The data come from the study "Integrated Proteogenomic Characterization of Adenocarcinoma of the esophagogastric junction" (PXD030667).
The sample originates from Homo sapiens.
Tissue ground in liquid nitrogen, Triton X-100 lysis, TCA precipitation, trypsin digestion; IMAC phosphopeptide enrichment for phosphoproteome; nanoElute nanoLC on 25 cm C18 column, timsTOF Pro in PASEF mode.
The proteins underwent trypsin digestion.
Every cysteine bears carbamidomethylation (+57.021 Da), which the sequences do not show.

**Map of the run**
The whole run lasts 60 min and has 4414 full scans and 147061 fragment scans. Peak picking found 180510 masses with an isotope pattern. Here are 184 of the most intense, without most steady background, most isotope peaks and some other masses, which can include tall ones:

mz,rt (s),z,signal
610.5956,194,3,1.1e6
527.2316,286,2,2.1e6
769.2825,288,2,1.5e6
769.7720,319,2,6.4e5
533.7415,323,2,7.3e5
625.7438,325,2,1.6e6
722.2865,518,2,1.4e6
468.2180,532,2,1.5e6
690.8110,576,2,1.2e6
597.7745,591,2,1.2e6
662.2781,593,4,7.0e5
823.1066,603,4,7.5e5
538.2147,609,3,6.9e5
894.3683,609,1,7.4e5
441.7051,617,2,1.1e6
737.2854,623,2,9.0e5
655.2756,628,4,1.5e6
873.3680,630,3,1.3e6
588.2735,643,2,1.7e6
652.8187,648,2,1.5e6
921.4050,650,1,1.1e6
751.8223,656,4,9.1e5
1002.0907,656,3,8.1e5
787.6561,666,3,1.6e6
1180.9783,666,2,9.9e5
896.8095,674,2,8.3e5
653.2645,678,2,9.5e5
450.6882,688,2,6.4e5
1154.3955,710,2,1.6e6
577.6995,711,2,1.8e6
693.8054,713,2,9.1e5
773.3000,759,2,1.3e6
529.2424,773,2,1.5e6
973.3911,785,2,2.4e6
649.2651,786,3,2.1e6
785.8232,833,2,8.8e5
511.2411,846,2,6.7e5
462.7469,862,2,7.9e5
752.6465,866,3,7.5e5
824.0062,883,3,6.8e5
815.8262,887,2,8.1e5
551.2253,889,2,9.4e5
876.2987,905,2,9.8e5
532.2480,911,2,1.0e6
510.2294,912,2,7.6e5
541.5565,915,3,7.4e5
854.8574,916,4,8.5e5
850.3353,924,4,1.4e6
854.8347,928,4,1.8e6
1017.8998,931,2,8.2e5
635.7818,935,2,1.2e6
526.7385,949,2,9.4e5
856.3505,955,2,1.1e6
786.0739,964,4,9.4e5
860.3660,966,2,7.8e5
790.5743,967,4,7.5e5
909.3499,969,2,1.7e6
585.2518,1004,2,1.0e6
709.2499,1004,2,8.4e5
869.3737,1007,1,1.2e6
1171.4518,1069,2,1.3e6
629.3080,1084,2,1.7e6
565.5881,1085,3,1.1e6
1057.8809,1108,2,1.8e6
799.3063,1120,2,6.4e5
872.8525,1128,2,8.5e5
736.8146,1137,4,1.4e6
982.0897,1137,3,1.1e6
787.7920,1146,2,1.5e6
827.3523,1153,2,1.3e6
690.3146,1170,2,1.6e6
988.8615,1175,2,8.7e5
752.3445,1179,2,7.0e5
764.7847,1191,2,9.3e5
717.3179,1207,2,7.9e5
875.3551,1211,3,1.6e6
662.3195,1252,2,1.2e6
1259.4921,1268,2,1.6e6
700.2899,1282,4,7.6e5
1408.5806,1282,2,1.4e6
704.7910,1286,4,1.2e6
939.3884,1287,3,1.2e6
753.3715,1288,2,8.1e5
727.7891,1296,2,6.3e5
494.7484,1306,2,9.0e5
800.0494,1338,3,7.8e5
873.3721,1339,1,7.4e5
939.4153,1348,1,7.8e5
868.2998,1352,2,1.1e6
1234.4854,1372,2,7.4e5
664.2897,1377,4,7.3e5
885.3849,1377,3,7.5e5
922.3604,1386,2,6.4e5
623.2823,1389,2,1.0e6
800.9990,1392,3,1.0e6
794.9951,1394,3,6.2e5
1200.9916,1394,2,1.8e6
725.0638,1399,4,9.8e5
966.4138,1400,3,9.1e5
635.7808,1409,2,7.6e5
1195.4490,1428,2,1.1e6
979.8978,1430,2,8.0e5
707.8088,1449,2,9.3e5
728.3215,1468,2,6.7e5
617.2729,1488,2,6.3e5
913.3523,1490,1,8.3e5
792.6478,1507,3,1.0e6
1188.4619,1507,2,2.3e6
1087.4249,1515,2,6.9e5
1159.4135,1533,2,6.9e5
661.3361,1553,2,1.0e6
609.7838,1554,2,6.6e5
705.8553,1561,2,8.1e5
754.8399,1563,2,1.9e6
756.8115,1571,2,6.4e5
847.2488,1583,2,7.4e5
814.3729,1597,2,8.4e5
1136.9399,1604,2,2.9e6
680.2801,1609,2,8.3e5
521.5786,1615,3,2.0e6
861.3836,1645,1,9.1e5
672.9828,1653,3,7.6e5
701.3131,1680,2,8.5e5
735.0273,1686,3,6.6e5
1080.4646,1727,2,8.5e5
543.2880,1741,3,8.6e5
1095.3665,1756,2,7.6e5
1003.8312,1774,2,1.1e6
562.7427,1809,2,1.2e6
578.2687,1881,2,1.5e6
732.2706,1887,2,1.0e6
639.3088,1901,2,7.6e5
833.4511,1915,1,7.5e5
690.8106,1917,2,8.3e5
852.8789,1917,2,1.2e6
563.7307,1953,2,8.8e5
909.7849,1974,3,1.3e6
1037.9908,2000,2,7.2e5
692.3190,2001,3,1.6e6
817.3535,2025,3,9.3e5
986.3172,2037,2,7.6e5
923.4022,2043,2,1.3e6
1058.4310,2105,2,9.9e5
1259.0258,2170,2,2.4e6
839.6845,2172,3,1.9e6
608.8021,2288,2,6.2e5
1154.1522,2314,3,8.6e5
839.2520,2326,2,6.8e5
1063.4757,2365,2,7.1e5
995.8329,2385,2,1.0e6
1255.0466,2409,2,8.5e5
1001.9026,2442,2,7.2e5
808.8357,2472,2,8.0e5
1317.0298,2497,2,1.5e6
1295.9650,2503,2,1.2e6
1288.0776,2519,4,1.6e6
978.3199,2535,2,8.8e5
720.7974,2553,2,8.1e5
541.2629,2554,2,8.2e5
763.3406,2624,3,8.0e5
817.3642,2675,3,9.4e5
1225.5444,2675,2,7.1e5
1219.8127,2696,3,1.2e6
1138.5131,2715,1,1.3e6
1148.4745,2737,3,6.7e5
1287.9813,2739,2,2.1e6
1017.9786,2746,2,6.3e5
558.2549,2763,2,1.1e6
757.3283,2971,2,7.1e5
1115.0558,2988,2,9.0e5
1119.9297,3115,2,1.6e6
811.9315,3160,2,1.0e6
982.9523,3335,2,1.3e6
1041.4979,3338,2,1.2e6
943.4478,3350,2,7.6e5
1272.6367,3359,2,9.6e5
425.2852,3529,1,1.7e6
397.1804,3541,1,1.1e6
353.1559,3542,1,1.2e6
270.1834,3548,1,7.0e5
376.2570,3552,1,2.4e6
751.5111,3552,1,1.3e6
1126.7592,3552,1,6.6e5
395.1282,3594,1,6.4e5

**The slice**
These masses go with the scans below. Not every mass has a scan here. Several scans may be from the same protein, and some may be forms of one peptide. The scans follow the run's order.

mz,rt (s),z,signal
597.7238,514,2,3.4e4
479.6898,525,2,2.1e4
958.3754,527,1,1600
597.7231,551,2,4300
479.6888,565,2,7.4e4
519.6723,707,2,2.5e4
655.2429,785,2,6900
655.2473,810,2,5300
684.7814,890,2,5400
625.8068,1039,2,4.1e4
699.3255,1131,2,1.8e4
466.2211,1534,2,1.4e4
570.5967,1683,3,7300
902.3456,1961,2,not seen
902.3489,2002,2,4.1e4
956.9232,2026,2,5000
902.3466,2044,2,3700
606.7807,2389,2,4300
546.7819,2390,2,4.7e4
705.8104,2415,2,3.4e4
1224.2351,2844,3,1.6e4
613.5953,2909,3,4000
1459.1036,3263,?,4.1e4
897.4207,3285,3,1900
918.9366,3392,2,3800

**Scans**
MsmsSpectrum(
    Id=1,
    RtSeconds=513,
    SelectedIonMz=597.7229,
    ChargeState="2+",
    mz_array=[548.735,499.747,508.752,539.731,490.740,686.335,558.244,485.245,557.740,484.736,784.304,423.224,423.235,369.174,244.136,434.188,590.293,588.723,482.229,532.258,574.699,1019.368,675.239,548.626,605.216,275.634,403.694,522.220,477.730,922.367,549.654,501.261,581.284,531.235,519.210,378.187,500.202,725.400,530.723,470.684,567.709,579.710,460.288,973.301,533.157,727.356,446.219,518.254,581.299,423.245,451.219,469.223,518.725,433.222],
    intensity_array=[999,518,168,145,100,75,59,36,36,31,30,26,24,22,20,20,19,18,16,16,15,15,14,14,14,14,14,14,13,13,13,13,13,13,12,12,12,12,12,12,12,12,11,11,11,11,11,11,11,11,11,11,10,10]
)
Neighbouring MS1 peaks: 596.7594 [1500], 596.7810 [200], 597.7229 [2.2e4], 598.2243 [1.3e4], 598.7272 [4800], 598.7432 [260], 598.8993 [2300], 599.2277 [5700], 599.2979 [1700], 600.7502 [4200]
Plausible peptides:
- RSS[+79.9663]HGS[+79.9663]FTR | possible
- RS[+79.9663]SHGS[+79.9663]FTR | unlikely
Source protein: Rho guanine nucleotide exchange factor 17 (ARHGEF17, Q96PE2)
Labelled peaks, taking the likeliest candidate:
548.735,p-H3PO4++
686.335,y6-H3PO4
784.304,y6
423.235,y3
244.136,b2
588.723,p-H2O++
605.216,b5
922.367,b8-H3PO4
470.684,y8-H3PO4++

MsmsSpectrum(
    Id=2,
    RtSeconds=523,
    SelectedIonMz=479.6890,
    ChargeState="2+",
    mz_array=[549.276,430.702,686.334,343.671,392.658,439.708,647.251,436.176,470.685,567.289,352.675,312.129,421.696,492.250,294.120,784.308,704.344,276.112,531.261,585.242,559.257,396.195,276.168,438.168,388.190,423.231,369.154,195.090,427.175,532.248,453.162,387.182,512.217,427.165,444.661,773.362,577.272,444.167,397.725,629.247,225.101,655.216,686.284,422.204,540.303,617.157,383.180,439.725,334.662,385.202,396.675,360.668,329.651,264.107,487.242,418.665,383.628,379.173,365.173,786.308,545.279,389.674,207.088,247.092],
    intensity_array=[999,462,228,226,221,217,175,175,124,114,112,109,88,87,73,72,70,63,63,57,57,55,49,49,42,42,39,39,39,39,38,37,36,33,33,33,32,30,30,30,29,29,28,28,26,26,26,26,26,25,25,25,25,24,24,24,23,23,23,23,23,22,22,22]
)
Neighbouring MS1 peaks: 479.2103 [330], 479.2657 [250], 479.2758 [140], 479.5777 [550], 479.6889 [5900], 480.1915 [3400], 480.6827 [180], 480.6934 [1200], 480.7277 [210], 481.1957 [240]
Plausible peptides:
- SSHGS[+79.9663]FTR | confident
Source protein: Rho guanine nucleotide exchange factor 17 (ARHGEF17, Q96PE2)
Labelled peaks:
549.276,y5-H3PO4
430.702,p-H3PO4++
686.334,y6-H3PO4
343.671,y6-H3PO4++
392.658,y6++
647.251,y5
436.176,y7++
470.685,p-H2O++
312.129,b3
492.250,y4-H3PO4
294.120,b3-H2O
784.308,y6
585.242,b6-H3PO4
276.168,y2
438.168,b5-H3PO4
423.231,y3
369.154,b4
427.175,y7-H2O++
387.182,y7-H3PO4++
773.362,y7-H3PO4
629.247,y5-H2O
686.284,b7-H3PO4
383.628,b7-H2O++

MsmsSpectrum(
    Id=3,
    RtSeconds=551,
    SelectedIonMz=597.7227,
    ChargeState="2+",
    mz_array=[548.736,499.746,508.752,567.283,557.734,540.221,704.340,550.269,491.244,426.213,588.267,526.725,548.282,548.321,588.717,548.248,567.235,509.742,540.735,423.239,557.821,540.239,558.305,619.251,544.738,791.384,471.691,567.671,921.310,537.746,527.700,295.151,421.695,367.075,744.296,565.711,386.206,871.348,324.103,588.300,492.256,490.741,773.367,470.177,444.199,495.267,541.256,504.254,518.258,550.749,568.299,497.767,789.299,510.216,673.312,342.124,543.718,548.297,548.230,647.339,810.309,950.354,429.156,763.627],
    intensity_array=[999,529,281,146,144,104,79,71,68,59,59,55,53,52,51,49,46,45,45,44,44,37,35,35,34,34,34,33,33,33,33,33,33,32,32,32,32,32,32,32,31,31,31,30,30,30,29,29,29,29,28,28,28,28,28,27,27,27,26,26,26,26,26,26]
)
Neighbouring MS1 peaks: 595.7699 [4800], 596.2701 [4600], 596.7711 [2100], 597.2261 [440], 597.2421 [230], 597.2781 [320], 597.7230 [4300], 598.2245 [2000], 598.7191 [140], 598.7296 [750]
Plausible peptides:
- RS[+79.9663]S[+79.9663]HGSFTR | confident
Source protein: Rho guanine nucleotide exchange factor 17 (ARHGEF17, Q96PE2)
Labelled peaks:
548.736,p-H3PO4++
567.283,y5
704.340,y6
588.717,p-H2O++
871.348,y7
324.103,b2
492.256,y4-H2O
773.367,y7-H3PO4

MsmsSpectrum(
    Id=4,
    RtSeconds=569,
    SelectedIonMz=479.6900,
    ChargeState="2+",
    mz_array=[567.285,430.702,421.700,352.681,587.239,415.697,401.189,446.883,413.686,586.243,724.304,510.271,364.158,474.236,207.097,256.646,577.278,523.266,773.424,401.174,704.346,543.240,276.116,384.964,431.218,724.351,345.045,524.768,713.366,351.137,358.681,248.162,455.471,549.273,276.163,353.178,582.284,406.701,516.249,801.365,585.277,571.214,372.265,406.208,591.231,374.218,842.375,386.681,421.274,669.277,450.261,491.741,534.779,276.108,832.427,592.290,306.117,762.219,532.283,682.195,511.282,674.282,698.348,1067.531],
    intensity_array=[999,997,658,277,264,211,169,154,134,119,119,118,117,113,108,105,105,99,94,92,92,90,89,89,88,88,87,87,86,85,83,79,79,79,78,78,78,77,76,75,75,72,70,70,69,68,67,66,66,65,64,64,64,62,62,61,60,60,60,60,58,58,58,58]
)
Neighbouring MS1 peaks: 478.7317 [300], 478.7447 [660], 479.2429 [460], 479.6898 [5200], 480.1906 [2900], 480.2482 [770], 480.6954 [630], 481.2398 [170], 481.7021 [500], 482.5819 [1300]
Plausible peptides:
- SS[+79.9663]HGSFTR | possible
- S[+79.9663]SHGSFTR | possible
Source protein: Rho guanine nucleotide exchange factor 17 (ARHGEF17, Q96PE2)
Labelled peaks, taking the likeliest candidate:
567.285,y5
430.702,p-H3PO4++
352.681,y6++
510.271,y4
704.346,y6
351.137,b4-H3PO4
549.273,y5-H2O
276.163,y2
406.208,y3-NH3

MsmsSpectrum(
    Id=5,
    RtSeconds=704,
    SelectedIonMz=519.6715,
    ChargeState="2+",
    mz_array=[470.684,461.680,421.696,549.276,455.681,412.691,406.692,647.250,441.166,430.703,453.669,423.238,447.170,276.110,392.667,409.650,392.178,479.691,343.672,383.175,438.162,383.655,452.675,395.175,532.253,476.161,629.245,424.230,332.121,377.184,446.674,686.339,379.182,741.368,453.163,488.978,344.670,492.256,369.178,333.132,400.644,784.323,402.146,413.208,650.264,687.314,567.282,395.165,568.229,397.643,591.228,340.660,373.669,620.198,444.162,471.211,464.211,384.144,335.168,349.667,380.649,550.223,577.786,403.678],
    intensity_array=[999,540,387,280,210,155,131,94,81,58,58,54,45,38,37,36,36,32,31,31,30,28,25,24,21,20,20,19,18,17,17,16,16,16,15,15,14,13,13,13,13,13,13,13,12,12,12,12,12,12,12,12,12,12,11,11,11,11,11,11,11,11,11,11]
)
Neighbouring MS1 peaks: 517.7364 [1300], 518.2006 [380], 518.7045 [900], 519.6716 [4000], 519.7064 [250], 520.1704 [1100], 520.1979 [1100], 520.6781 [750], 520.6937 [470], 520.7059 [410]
Compared with scan 2, this peptide measures about 79.97 Da heavier. Shared peaks include that scan's y3, y5, y6 and y6++. Shifted by that mass, divided by the ion's charge: that scan's y7++ to 476.161.
Plausible peptides:
- SS[+79.9663]HGS[+79.9663]FTR | possible
- S[+79.9663]SHGS[+79.9663]FTR | unlikely
Source protein: Rho guanine nucleotide exchange factor 17 (ARHGEF17, Q96PE2)
Labelled peaks, taking the likeliest candidate:
470.684,p-H3PO4++
549.276,y5-H3PO4
647.250,y5
423.238,y3
392.667,y6++
343.672,y6-H3PO4++
383.655,y6-H2O++
476.161,y7++
629.245,y5-H2O
686.339,y6-H3PO4
492.256,y4-H3PO4
784.323,y6
384.144,y6-NH3++

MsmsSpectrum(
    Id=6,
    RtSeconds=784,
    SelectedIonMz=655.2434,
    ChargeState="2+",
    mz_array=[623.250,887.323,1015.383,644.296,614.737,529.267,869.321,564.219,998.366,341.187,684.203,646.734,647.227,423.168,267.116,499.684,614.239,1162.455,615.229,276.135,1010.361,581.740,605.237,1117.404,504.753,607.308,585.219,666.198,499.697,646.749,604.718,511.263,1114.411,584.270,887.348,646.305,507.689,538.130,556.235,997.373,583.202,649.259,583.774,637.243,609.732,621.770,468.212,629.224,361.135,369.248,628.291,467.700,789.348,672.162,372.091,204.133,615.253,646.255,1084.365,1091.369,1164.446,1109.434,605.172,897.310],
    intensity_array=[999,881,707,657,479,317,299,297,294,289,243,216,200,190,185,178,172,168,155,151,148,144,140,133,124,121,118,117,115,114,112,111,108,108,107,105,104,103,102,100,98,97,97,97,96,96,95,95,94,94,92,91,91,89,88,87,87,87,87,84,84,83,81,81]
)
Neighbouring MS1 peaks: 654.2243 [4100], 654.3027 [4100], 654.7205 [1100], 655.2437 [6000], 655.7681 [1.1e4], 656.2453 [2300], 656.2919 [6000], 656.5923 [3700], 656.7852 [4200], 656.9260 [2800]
Plausible peptides:
- M[+15.9949]FQY[+79.9663]DSTHGK | confident
Source protein: Glyceraldehyde-3-phosphate dehydrogenase (GAPDH, P04406)
Labelled peaks:
623.250,p-CH4SO++
887.323,y7
1015.383,y8
644.296,y6
529.267,y5
869.321,y7-H2O
998.366,y8-NH3
341.187,y3
646.734,p-NH3++
423.168,b3
267.116,a2
499.684,y8-NH3++
1162.455,y9
276.135,int FQ
666.198,b4
511.263,y5-H2O
997.373,y8-H2O
372.091,int QY[+79.9663]
204.133,y2

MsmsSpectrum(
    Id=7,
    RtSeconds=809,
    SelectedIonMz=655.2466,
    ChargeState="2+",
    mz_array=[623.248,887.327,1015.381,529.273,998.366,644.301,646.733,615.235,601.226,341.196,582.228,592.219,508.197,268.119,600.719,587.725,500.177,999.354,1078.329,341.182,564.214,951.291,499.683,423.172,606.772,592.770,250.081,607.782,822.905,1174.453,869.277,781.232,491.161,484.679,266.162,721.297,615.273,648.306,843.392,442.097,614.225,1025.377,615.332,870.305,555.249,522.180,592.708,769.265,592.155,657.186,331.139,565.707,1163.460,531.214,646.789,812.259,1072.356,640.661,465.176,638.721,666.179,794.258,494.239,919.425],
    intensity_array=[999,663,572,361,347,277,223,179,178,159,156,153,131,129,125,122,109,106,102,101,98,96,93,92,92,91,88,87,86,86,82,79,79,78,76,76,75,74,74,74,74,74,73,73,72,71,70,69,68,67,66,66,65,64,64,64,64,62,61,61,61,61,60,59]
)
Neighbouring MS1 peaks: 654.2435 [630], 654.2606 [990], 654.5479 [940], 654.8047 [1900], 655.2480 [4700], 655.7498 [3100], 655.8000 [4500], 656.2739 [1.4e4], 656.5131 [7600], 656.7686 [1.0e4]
Same precursor as scan 6 and at about the same time. Shared peaks include that scan's b3, y3, y5, y6, y7 and y8.
Plausible peptides:
- M[+15.9949]FQY[+79.9663]DSTHGK | confident
Source protein: Glyceraldehyde-3-phosphate dehydrogenase (GAPDH, P04406)
Labelled peaks:
623.248,p-CH4SO++
887.327,y7
1015.381,y8
529.273,y5
998.366,y8-NH3
644.301,y6
646.733,p-NH3++
341.196,y3
508.197,y8++
951.291,b7-H2O
499.683,y8-NH3++
423.172,b3
781.232,b5
870.305,y7-NH3

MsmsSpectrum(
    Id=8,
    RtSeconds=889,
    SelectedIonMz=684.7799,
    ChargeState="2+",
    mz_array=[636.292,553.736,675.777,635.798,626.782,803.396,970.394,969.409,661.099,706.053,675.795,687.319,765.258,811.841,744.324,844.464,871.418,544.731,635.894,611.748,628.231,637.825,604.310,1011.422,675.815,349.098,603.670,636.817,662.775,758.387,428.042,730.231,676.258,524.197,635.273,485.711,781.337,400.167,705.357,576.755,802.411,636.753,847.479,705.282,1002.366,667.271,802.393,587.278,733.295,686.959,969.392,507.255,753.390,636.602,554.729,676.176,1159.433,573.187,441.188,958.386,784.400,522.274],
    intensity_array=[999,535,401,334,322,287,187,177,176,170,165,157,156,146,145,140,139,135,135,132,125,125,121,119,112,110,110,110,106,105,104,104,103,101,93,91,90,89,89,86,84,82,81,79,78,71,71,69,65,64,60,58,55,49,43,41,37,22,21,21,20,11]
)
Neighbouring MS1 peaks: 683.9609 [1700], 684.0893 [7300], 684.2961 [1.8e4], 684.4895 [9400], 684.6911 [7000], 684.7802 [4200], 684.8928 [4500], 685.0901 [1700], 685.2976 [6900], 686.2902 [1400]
Plausible peptides:
- FDHS[+79.9663]PTPSASSR | confident
Source protein: Circadian locomoter output cycles protein kaput (CLOCK, O15516)
Labelled peaks:
553.736,y10++
675.777,p-H2O++
635.798,p-H3PO4++
969.409,y9
765.258,b6
544.731,y10-H2O++
604.310,y6
400.167,b3
705.357,y7
802.411,y8
1002.366,b9-H2O
587.278,y6-NH3
507.255,y5
784.400,y8-H2O

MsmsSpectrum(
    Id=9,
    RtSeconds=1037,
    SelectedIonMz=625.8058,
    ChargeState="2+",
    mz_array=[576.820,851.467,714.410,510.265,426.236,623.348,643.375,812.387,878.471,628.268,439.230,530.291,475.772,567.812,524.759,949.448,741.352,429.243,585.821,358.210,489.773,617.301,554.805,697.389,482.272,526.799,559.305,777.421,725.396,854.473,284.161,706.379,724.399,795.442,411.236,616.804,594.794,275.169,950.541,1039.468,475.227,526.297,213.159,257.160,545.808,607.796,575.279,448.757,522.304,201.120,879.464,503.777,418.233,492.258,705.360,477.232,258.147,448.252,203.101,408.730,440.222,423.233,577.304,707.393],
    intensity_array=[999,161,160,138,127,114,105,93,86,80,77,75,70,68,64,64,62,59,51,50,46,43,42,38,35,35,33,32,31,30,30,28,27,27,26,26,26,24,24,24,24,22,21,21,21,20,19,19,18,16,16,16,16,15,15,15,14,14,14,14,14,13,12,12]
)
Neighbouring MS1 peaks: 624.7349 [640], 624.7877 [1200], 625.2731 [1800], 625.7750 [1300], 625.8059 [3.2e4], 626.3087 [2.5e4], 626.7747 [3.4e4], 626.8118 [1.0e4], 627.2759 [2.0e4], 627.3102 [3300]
Plausible peptides:
- TTVHAITAT[+79.9663]QK | confident
Source protein: Glyceraldehyde-3-phosphate dehydrogenase (GAPDH, P04406)
Labelled peaks:
576.820,p-H3PO4++
851.467,y8-H3PO4
714.410,y7-H3PO4
510.265,b5
426.236,y8-H3PO4++
623.348,b6
643.375,y6-H3PO4
812.387,y7
878.471,b9-H3PO4
628.268,y5
439.230,b4
530.291,y5-H3PO4
475.772,y9-H3PO4++
524.759,y9++
949.448,y8
741.352,y6
429.243,y4-H3PO4
358.210,y3-H3PO4
617.301,p-NH3++
482.272,a5
777.421,b8-H2O
284.161,b3-H2O
706.379,b7-H2O
724.399,b7
795.442,b8
411.236,a4
616.804,p-H2O++
275.169,y2
950.541,y9-H3PO4
475.227,y8++
526.297,y10-H3PO4++
257.160,y2-H2O
575.279,y10++
492.258,b5-H2O
258.147,y2-NH3
203.101,b2
423.233,int HAIT

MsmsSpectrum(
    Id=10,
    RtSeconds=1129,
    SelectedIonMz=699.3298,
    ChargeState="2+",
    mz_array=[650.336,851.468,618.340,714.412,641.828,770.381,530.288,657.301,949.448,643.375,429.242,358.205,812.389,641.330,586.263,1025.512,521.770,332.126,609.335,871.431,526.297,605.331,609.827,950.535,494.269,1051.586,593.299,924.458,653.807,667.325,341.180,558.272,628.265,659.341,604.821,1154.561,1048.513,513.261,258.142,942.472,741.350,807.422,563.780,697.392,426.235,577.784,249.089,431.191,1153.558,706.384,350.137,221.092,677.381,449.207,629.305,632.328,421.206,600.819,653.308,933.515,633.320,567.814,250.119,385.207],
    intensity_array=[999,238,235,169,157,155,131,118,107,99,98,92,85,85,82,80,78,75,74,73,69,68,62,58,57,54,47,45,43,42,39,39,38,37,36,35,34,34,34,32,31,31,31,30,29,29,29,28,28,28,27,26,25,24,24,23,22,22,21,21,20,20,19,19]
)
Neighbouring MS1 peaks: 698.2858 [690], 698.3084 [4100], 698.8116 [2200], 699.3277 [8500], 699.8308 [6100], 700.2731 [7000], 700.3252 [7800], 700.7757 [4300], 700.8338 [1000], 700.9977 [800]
Relative to scan 9, this peptide measures about 147.05 Da heavier. The peaks in common include scan 9's y5, y6, y7 and y8. Shifted by that mass: scan 9's b5 to 657.301 (b6 here), b6 to 770.381 (b7 here), b7 to 871.431 (b8 here), b8 to 942.472 (b9 here).
Plausible peptides:
- M[+15.9949]TTVHAITAT[+79.9663]QK | confident
Source protein: Glyceraldehyde-3-phosphate dehydrogenase (GAPDH, P04406)
Labelled peaks:
650.336,p-H3PO4++
851.468,y8-H3PO4
714.412,y7-H3PO4
770.381,b7
530.288,y5-H3PO4
657.301,b6
949.448,y8
643.375,y6-H3PO4
429.242,y4-H3PO4
358.205,y3-H3PO4
812.389,y7
586.263,b5
1025.512,b10-H3PO4
332.126,b3-H2O
871.431,b8
526.297,y10-H3PO4++
950.535,y9-H3PO4
1051.586,y10-H3PO4
593.299,b6-CH4SO
924.458,b9-H2O
667.325,p-CH4SO++
558.272,a5
628.265,y5
1154.561,b11-H3PO4 isotope
1048.513,y9
513.261,b10-H3PO4++
258.142,y2-NH3
942.472,b9
741.350,y6
426.235,y8-H3PO4++
249.089,b2
431.191,b4-H2O
1153.558,b11-H3PO4
706.384,b7-CH4SO
350.137,b3
221.092,a2
449.207,b4
629.305,a6
421.206,a4
385.207,b4-CH4SO

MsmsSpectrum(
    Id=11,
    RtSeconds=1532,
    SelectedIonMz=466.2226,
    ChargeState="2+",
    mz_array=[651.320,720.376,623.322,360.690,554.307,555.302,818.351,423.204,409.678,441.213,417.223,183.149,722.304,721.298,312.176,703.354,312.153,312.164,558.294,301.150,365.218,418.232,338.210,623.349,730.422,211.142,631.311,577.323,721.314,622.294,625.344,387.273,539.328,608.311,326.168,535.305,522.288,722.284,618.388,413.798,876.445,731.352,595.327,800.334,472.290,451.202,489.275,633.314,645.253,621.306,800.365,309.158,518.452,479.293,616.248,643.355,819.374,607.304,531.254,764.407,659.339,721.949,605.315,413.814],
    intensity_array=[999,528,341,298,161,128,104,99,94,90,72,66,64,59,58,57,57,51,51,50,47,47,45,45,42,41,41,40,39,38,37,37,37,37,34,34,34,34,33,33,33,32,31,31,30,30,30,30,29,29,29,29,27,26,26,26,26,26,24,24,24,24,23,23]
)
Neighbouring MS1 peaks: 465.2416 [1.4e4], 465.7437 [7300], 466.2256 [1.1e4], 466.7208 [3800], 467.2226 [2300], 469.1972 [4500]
Plausible peptides:
- LPS[+79.9663]LEHR | confident
Source protein: Rho guanine nucleotide exchange factor 17 (ARHGEF17, Q96PE2)
Labelled peaks:
720.376,y6-H3PO4
623.322,y5-H3PO4
360.690,y6-H3PO4++
554.307,y4
818.351,y6
423.204,y3-H2O
409.678,y6++
441.213,y3
183.149,a2
721.298,y5
312.176,y2
312.164,y5-H3PO4++
211.142,b2
522.288,b5-H3PO4
800.334,y6-H2O
659.339,b6-H3PO4

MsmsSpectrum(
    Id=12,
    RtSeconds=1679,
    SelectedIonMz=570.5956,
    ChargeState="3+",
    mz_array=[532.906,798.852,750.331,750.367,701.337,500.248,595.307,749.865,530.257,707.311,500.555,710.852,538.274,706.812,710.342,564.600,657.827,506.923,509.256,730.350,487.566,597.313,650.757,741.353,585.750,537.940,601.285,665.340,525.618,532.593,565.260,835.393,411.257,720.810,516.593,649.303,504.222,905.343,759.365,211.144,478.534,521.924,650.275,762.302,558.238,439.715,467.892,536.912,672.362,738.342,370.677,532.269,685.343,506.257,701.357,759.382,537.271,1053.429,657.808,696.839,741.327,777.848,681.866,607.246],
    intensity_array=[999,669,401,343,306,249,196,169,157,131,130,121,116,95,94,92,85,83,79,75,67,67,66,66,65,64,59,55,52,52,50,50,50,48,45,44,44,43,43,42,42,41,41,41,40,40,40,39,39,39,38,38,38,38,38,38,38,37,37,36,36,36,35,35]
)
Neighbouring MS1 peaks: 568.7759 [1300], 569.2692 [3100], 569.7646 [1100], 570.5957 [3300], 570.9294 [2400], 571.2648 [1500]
Plausible peptides:
- LPSLEHRDS[+79.9663]PWHR | confident
Source protein: Rho guanine nucleotide exchange factor 17 (ARHGEF17, Q96PE2)
Labelled peaks:
532.906,y12+++
798.852,y12++
750.331,y11++
701.337,y11-H3PO4++
595.307,y4
749.865,y12-H3PO4++
707.311,y10++ isotope
500.555,y11+++
538.274,p-H3PO4+++ isotope
706.812,y10++
564.600,p-H2O+++
657.827,y10-H3PO4++
509.256,b9-H3PO4++
585.750,y8++
537.940,p-H3PO4+++
601.285,y9-H3PO4++
411.257,b4
211.144,b2
650.275,y9++
762.302,y5
558.238,b9++
741.327,y11-H2O++

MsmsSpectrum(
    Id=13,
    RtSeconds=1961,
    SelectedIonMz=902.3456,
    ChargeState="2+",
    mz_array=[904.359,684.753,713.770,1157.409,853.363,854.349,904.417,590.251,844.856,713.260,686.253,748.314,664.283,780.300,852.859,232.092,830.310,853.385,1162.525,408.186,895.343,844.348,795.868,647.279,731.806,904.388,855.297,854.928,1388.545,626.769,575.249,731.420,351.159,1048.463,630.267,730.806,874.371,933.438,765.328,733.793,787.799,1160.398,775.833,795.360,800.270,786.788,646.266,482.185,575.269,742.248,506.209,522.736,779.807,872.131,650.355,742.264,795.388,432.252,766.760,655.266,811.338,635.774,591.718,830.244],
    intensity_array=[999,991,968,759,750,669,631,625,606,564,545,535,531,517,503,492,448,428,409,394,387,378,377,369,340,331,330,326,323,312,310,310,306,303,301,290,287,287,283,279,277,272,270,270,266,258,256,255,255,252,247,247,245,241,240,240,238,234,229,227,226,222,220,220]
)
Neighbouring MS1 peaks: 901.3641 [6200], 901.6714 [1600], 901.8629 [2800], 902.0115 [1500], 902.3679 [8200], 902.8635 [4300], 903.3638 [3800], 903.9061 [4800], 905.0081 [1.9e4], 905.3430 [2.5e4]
Plausible peptides:
- SGSFGPGGPCGTS[+79.9663]PMDGR | probable
- SGSFGPGGPCGT[+79.9663]SPMDGR | unlikely
Source protein: Rho guanine nucleotide exchange factor 17 (ARHGEF17, Q96PE2)
Labelled peaks, taking the likeliest candidate:
904.359,b10
684.753,y13++
1157.409,y10
853.363,p-H3PO4++
590.251,b7
713.260,y14++
664.283,y14-H3PO4++
232.092,b3
830.310,y16++
647.279,b8
786.788,y15++
575.269,y5
742.264,y6
635.774,y13-H3PO4++

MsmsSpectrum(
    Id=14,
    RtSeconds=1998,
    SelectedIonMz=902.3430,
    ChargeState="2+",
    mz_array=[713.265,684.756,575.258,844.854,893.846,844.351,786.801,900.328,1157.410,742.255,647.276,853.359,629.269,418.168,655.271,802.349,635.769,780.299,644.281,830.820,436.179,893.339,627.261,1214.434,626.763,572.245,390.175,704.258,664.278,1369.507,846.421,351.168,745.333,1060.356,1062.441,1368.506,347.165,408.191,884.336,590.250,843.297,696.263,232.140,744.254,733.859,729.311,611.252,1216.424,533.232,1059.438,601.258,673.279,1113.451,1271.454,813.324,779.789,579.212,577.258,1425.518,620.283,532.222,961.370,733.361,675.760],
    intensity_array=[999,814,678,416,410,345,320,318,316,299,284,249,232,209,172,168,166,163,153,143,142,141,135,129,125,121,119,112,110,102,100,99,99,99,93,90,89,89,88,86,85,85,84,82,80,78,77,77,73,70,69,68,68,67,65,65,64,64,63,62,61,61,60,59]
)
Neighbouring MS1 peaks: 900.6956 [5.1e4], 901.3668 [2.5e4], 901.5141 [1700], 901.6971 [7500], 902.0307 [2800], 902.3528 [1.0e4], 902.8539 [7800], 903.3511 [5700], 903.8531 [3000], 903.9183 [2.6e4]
Same precursor as scan 13. Recurring here: that scan's b7, b8, y5, y6, y10, y13++, y14++ and y15++.
Plausible peptides:
- SGSFGPGGPCGTS[+79.9663]PMDGR | confident
Source protein: Rho guanine nucleotide exchange factor 17 (ARHGEF17, Q96PE2)
Labelled peaks:
713.265,y14++
684.756,y13++
575.258,y5
786.801,y15++
900.328,y8
1157.410,y10
742.255,y6
647.276,b8
853.359,p-H3PO4++
629.269,b8-H2O
418.168,b5-H2O
802.349,y8-H3PO4
635.769,y13-H3PO4++
644.281,y6-H3PO4
436.179,b5
893.339,p-H2O++
1214.434,y11
572.245,b7-H2O
704.258,y14-H2O++
664.278,y14-H3PO4++
1369.507,y13 isotope
745.333,y7-H3PO4
1060.356,y9
1062.441,b12
1368.506,y13
347.165,y3
590.250,b7
843.297,y7
232.140,y2
533.232,b6
1059.438,y10-H3PO4
1271.454,y12
579.212,y10++
1425.518,y14
961.370,b11
675.760,y13-H2O++

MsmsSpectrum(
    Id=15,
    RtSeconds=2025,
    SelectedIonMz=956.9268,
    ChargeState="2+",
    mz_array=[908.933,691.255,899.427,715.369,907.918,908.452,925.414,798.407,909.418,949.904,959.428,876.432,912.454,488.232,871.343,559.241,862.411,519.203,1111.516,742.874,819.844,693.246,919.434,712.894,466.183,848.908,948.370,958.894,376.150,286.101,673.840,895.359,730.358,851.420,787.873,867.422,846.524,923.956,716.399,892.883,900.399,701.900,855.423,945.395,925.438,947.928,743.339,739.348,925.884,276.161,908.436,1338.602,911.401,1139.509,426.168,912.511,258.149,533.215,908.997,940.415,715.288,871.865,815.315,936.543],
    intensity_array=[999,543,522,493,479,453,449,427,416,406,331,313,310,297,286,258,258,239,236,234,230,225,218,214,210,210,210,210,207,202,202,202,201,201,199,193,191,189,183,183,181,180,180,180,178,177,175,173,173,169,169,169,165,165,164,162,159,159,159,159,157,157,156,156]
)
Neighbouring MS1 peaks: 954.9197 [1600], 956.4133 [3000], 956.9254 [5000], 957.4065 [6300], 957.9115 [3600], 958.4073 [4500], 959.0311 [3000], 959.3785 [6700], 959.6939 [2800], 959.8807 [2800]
Plausible peptides:
- M[+15.9949]LDAEDIVNT[+79.9663]ARPDEK | probable
Source protein: Alpha-actinin-4 (ACTN4, O43707)
Labelled peaks:
691.255,b6
715.369,y6
798.407,y7-H3PO4
912.454,y8-H3PO4
488.232,y4
376.150,b3

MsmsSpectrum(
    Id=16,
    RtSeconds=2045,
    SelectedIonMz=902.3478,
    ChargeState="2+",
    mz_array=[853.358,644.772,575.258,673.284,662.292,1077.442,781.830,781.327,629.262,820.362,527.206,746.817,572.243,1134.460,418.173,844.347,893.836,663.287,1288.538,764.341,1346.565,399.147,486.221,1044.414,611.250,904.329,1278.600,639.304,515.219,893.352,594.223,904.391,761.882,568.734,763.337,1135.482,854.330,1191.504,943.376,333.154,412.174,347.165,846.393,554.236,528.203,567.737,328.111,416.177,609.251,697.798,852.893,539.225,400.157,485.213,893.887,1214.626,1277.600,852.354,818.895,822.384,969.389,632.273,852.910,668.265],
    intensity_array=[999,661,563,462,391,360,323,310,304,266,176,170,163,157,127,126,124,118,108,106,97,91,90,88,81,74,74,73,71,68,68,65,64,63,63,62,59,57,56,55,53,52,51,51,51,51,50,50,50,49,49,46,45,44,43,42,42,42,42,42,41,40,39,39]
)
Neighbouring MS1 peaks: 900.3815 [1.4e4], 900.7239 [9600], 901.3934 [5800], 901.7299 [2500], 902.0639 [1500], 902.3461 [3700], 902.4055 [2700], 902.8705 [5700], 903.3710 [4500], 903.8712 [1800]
Plausible peptides:
- SGS[+79.9663]FGPGGPCGTSPMDGR | probable
- S[+79.9663]GSFGPGGPCGTSPMDGR | unlikely
Source protein: Rho guanine nucleotide exchange factor 17 (ARHGEF17, Q96PE2)
Labelled peaks, taking the likeliest candidate:
853.358,p-H3PO4++
644.772,y13++
575.258,y5
673.284,y14++
662.292,y6
1077.442,y10
781.830,y16-H3PO4++ isotope
781.327,y16-H3PO4++
629.262,b8-H3PO4
820.362,y8
746.817,y15++
572.243,b7-H3PO4
1134.460,y11
418.173,b5-H3PO4
893.836,p-NH3++
1288.538,y13
1044.414,b12-H3PO4
515.219,b6-H3PO4
763.337,y7
943.376,b11-H3PO4
347.165,y3
567.737,y11++
539.225,y10++

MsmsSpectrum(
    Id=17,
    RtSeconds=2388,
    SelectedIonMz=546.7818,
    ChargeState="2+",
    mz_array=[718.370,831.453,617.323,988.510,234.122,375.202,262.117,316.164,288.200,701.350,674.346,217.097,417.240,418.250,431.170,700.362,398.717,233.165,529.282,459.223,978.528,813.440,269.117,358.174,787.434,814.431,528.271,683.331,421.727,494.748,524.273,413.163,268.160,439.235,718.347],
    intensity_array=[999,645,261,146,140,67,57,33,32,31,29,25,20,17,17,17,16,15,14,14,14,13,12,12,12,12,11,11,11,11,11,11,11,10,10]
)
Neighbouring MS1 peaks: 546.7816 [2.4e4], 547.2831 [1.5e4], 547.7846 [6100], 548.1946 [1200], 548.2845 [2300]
Plausible peptides:
- NFITAEELR | confident
Source protein: Alpha-actinin-4 (ACTN4, O43707)
Labelled peaks:
718.370,y6
831.453,y7
617.323,y5
234.122,a2
375.202,b3
262.117,b2
288.200,y2
701.350,y6-NH3
417.240,y3
700.362,y6-H2O
529.282,b5-H2O
459.223,b4-NH3
978.528,y8
813.440,y7-H2O
358.174,b3-NH3
814.431,y7-NH3
528.271,y4-H2O

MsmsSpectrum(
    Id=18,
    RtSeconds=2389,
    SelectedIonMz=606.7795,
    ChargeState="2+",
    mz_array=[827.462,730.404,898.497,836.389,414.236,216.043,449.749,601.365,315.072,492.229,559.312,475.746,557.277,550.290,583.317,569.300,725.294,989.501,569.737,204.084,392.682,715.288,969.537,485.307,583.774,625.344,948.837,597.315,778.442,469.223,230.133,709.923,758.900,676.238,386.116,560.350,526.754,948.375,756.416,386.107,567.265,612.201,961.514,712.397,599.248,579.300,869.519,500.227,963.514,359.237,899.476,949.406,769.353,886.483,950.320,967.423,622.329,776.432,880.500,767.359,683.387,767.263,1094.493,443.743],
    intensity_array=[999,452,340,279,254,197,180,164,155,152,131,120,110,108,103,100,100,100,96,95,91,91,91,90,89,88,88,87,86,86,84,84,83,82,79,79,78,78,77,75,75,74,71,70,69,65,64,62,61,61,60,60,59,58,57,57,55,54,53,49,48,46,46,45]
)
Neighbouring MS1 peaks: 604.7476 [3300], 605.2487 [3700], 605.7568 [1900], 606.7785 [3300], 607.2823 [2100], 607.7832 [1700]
Plausible peptides:
- Y[+79.9663]AAPELEIAR | confident
Source protein: Serine incorporator 5 (SERINC5, Q86VE9)
Labelled peaks:
827.462,y7
730.404,y6
898.497,y8
414.236,y7++
216.043,a1
449.749,y8++
601.365,y5
315.072,b2
725.294,b6
969.537,y9
386.107,b3
612.201,b5
712.397,y6-H2O
359.237,y3
949.406,b8-H2O
967.423,b8
880.500,y8-H2O

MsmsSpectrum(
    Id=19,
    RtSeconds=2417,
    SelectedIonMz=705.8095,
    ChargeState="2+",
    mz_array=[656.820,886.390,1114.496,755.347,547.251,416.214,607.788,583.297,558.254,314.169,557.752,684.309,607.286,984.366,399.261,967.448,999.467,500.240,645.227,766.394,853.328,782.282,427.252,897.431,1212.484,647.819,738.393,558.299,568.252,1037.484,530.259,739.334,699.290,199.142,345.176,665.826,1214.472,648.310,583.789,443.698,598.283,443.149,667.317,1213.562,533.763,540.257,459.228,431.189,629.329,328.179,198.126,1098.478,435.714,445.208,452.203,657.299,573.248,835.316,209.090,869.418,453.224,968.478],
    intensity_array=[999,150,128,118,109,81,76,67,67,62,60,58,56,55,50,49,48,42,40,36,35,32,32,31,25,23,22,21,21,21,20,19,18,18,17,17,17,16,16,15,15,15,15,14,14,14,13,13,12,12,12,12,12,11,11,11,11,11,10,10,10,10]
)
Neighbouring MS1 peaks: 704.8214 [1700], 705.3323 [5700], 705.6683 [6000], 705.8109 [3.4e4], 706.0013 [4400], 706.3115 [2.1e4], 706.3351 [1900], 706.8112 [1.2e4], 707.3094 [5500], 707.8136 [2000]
Plausible peptides:
- VVDLMAHMAS[+79.9663]KE | confident
Source protein: Glyceraldehyde-3-phosphate dehydrogenase (GAPDH, P04406)
Labelled peaks:
656.820,p-H3PO4++
886.390,y8-H3PO4
1114.496,y10-H3PO4
755.347,y7-H3PO4
547.251,y5-H3PO4
416.214,y4-H3PO4
607.788,y11-H3PO4++ isotope
583.297,b11-H3PO4++
558.254,y10-H3PO4++ isotope
314.169,b3
557.752,y10-H3PO4++
684.309,y6-H3PO4
607.286,y11-H3PO4++
984.366,y8
399.261,a4
999.467,y9-H3PO4
500.240,y9-H3PO4++
645.227,y5
766.394,b7
853.328,y7
782.282,y6
427.252,b4
897.431,b8
1212.484,y10
738.393,a7
558.299,b5
1037.484,b10-H3PO4
199.142,b2
345.176,y3-H3PO4
443.698,y8-H3PO4++
443.149,y3
1213.562,y11-H3PO4
459.228,int VDLM
629.329,b6
835.316,y7-H2O
453.224,int LMAH
968.478,b9

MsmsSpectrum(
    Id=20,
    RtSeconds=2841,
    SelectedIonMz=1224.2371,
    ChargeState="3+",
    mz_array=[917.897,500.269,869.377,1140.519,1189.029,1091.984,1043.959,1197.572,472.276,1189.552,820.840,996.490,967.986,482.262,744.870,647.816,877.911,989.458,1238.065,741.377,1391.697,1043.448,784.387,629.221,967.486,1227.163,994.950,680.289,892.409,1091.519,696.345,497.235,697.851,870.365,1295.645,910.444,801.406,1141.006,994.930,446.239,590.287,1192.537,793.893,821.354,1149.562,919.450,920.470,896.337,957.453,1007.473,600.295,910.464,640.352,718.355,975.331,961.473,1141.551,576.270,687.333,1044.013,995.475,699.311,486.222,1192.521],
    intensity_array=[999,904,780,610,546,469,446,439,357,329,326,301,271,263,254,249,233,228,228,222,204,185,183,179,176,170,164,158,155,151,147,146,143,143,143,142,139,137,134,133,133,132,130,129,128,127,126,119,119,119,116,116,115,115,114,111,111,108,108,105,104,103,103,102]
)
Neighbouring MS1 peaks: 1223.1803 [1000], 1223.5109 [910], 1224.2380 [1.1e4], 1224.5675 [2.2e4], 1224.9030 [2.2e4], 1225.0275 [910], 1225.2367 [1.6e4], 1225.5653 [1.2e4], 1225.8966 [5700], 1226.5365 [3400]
Plausible peptides: none found

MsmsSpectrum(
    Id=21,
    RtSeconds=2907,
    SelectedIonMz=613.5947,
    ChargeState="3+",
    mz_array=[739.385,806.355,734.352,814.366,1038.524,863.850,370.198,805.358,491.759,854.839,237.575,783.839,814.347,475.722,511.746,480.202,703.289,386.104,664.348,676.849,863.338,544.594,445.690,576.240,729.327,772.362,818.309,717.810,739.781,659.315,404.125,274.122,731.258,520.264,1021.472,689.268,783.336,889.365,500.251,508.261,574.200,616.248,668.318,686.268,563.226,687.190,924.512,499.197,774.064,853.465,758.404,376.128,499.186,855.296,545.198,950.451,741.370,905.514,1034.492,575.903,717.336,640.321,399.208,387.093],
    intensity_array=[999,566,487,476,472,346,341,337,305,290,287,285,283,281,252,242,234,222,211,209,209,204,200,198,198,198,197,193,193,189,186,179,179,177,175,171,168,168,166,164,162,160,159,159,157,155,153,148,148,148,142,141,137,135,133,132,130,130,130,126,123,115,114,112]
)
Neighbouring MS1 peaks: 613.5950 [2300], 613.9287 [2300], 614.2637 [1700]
Plausible peptides:
- ICDQWDALGS[+79.9663]LTHSR | confident
Source protein: Alpha-actinin-4 (ACTN4, O43707)
Labelled peaks:
739.385,y7-H3PO4
734.352,y13-H3PO4++
814.366,y14-H3PO4++
1038.524,y10-H3PO4
370.198,y7-H3PO4++
854.839,y14-NH3++
783.839,b14-H3PO4++
475.722,y8++
703.289,b5
676.849,y12-H3PO4++
863.338,y14++
576.240,y14+++ isotope
818.309,b6
274.122,b2
1021.472,y9
783.336,y13++
889.365,b7
500.251,y4
686.268,b5-NH3
499.197,b4-H2O
545.198,int DQWD
950.451,y8
575.903,y14+++
399.208,y3

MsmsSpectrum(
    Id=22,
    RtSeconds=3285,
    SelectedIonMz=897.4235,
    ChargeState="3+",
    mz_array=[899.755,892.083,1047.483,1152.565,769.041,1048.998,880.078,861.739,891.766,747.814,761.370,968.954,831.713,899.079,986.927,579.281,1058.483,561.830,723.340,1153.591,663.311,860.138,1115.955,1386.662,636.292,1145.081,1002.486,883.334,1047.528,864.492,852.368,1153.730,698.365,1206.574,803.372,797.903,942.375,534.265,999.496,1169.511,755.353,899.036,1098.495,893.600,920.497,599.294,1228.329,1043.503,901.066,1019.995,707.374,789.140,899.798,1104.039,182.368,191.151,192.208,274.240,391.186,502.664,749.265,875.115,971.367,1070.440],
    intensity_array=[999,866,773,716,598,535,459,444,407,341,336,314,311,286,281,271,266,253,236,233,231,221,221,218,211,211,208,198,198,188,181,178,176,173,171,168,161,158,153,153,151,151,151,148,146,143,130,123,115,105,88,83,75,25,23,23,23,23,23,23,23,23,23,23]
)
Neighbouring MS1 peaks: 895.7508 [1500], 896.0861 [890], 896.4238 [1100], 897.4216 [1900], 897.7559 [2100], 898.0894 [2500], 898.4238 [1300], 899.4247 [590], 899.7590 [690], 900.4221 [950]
Plausible peptides:
- EQEPIGTDLDAVRT[+79.9663]PEPLEEFPK | probable
Source protein: Myb-related protein B (MYBL2, P10244)
Labelled peaks:
1047.483,y18++
1152.565,y20++
891.766,p-NH3+++
761.370,y12++
579.281,b5-H2O
636.292,b6-H2O
852.368,b8-H2O
803.372,b14++
534.265,y9-H2O++
1169.511,b11
755.353,b7
1098.495,b10
1104.039,y19++

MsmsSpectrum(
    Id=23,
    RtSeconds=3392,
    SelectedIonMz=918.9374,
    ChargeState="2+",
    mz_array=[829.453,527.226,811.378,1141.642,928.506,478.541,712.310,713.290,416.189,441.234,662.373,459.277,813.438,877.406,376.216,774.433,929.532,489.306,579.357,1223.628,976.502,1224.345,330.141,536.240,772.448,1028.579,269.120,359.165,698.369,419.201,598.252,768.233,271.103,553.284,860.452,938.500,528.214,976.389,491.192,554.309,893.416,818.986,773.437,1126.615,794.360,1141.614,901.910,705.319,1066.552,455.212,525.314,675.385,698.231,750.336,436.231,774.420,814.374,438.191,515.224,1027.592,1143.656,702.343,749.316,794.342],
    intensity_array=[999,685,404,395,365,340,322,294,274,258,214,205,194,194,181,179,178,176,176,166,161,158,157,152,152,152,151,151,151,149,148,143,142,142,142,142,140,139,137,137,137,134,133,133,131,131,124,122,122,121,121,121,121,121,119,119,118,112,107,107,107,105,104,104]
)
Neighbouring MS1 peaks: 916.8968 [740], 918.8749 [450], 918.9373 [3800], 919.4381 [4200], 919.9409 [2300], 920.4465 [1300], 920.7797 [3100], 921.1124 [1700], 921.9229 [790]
Plausible peptides:
- [-17.0265]-QFAS[+79.9663]QANVVGPWIQTK | confident
Source protein: Alpha-actinin-4 (ACTN4, O43707)
Labelled peaks:
829.453,y7
527.226,b5-H3PO4
811.378,b8-H3PO4
1141.642,y10
712.310,b7-H3PO4
376.216,y3
489.306,y4
330.141,b3
772.448,y6
598.252,b6-H3PO4
675.385,y5
1027.592,y9

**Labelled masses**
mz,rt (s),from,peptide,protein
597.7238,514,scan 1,RSS[+79.9663]HGS[+79.9663]FTR (site uncertain),ARHGEF17
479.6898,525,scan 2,SSHGS[+79.9663]FTR,ARHGEF17
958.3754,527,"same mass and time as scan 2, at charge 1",SSHGS[+79.9663]FTR,ARHGEF17
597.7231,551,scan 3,RS[+79.9663]S[+79.9663]HGSFTR,ARHGEF17
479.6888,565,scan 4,SS[+79.9663]HGSFTR (site uncertain),ARHGEF17
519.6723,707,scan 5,SS[+79.9663]HGS[+79.9663]FTR (site uncertain),ARHGEF17
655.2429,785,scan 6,M[+15.9949]FQY[+79.9663]DSTHGK,GAPDH
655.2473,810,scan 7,M[+15.9949]FQY[+79.9663]DSTHGK,GAPDH
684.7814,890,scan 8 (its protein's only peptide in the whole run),FDHS[+79.9663]PTPSASSR,CLOCK (rests on one peptide)
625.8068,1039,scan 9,TTVHAITAT[+79.9663]QK,GAPDH
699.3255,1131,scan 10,M[+15.9949]TTVHAITAT[+79.9663]QK,GAPDH
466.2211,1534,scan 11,LPS[+79.9663]LEHR,ARHGEF17
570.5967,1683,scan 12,LPSLEHRDS[+79.9663]PWHR,ARHGEF17
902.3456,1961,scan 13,SGSFGPGGPCGTS[+79.9663]PMDGR (site uncertain),ARHGEF17
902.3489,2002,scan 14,SGSFGPGGPCGTS[+79.9663]PMDGR,ARHGEF17
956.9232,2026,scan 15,M[+15.9949]LDAEDIVNT[+79.9663]ARPDEK,ACTN4
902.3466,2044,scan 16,SGS[+79.9663]FGPGGPCGTSPMDGR (site uncertain),ARHGEF17
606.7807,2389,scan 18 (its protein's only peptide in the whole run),Y[+79.9663]AAPELEIAR,SERINC5 (rests on one peptide)
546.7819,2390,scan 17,NFITAEELR,ACTN4
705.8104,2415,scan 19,VVDLMAHMAS[+79.9663]KE,GAPDH
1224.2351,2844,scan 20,unlabelled,-
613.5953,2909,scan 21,ICDQWDALGS[+79.9663]LTHSR,ACTN4
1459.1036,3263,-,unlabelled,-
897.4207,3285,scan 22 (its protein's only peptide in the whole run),EQEPIGTDLDAVRT[+79.9663]PEPLEEFPK,MYBL2 (rests on one peptide)
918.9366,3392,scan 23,[-17.0265]-QFAS[+79.9663]QANVVGPWIQTK,ACTN4

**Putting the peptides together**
- Scans 1, 2, 3, 4, 5, 11, 12, 13, 14 and 16: 5 peptides of Rho guanine nucleotide exchange factor 17 (ARHGEF17, Q96PE2). These scans cover residues 1694-1711, 1715-1723 and 2003-2015 of its 2063 residues.
- Scans 6, 7, 9, 10 and 19: 4 peptides of Glyceraldehyde-3-phosphate dehydrogenase (GAPDH, P04406). These scans cover residues 46-55, 175-186 and 324-335 of its 335 residues.
- Scans 15, 17, 21 and 23: 4 peptides of Alpha-actinin-4 (ACTN4, O43707). These scans cover residues 240-255, 498-512, 653-668 and 860-868 of its 911 residues.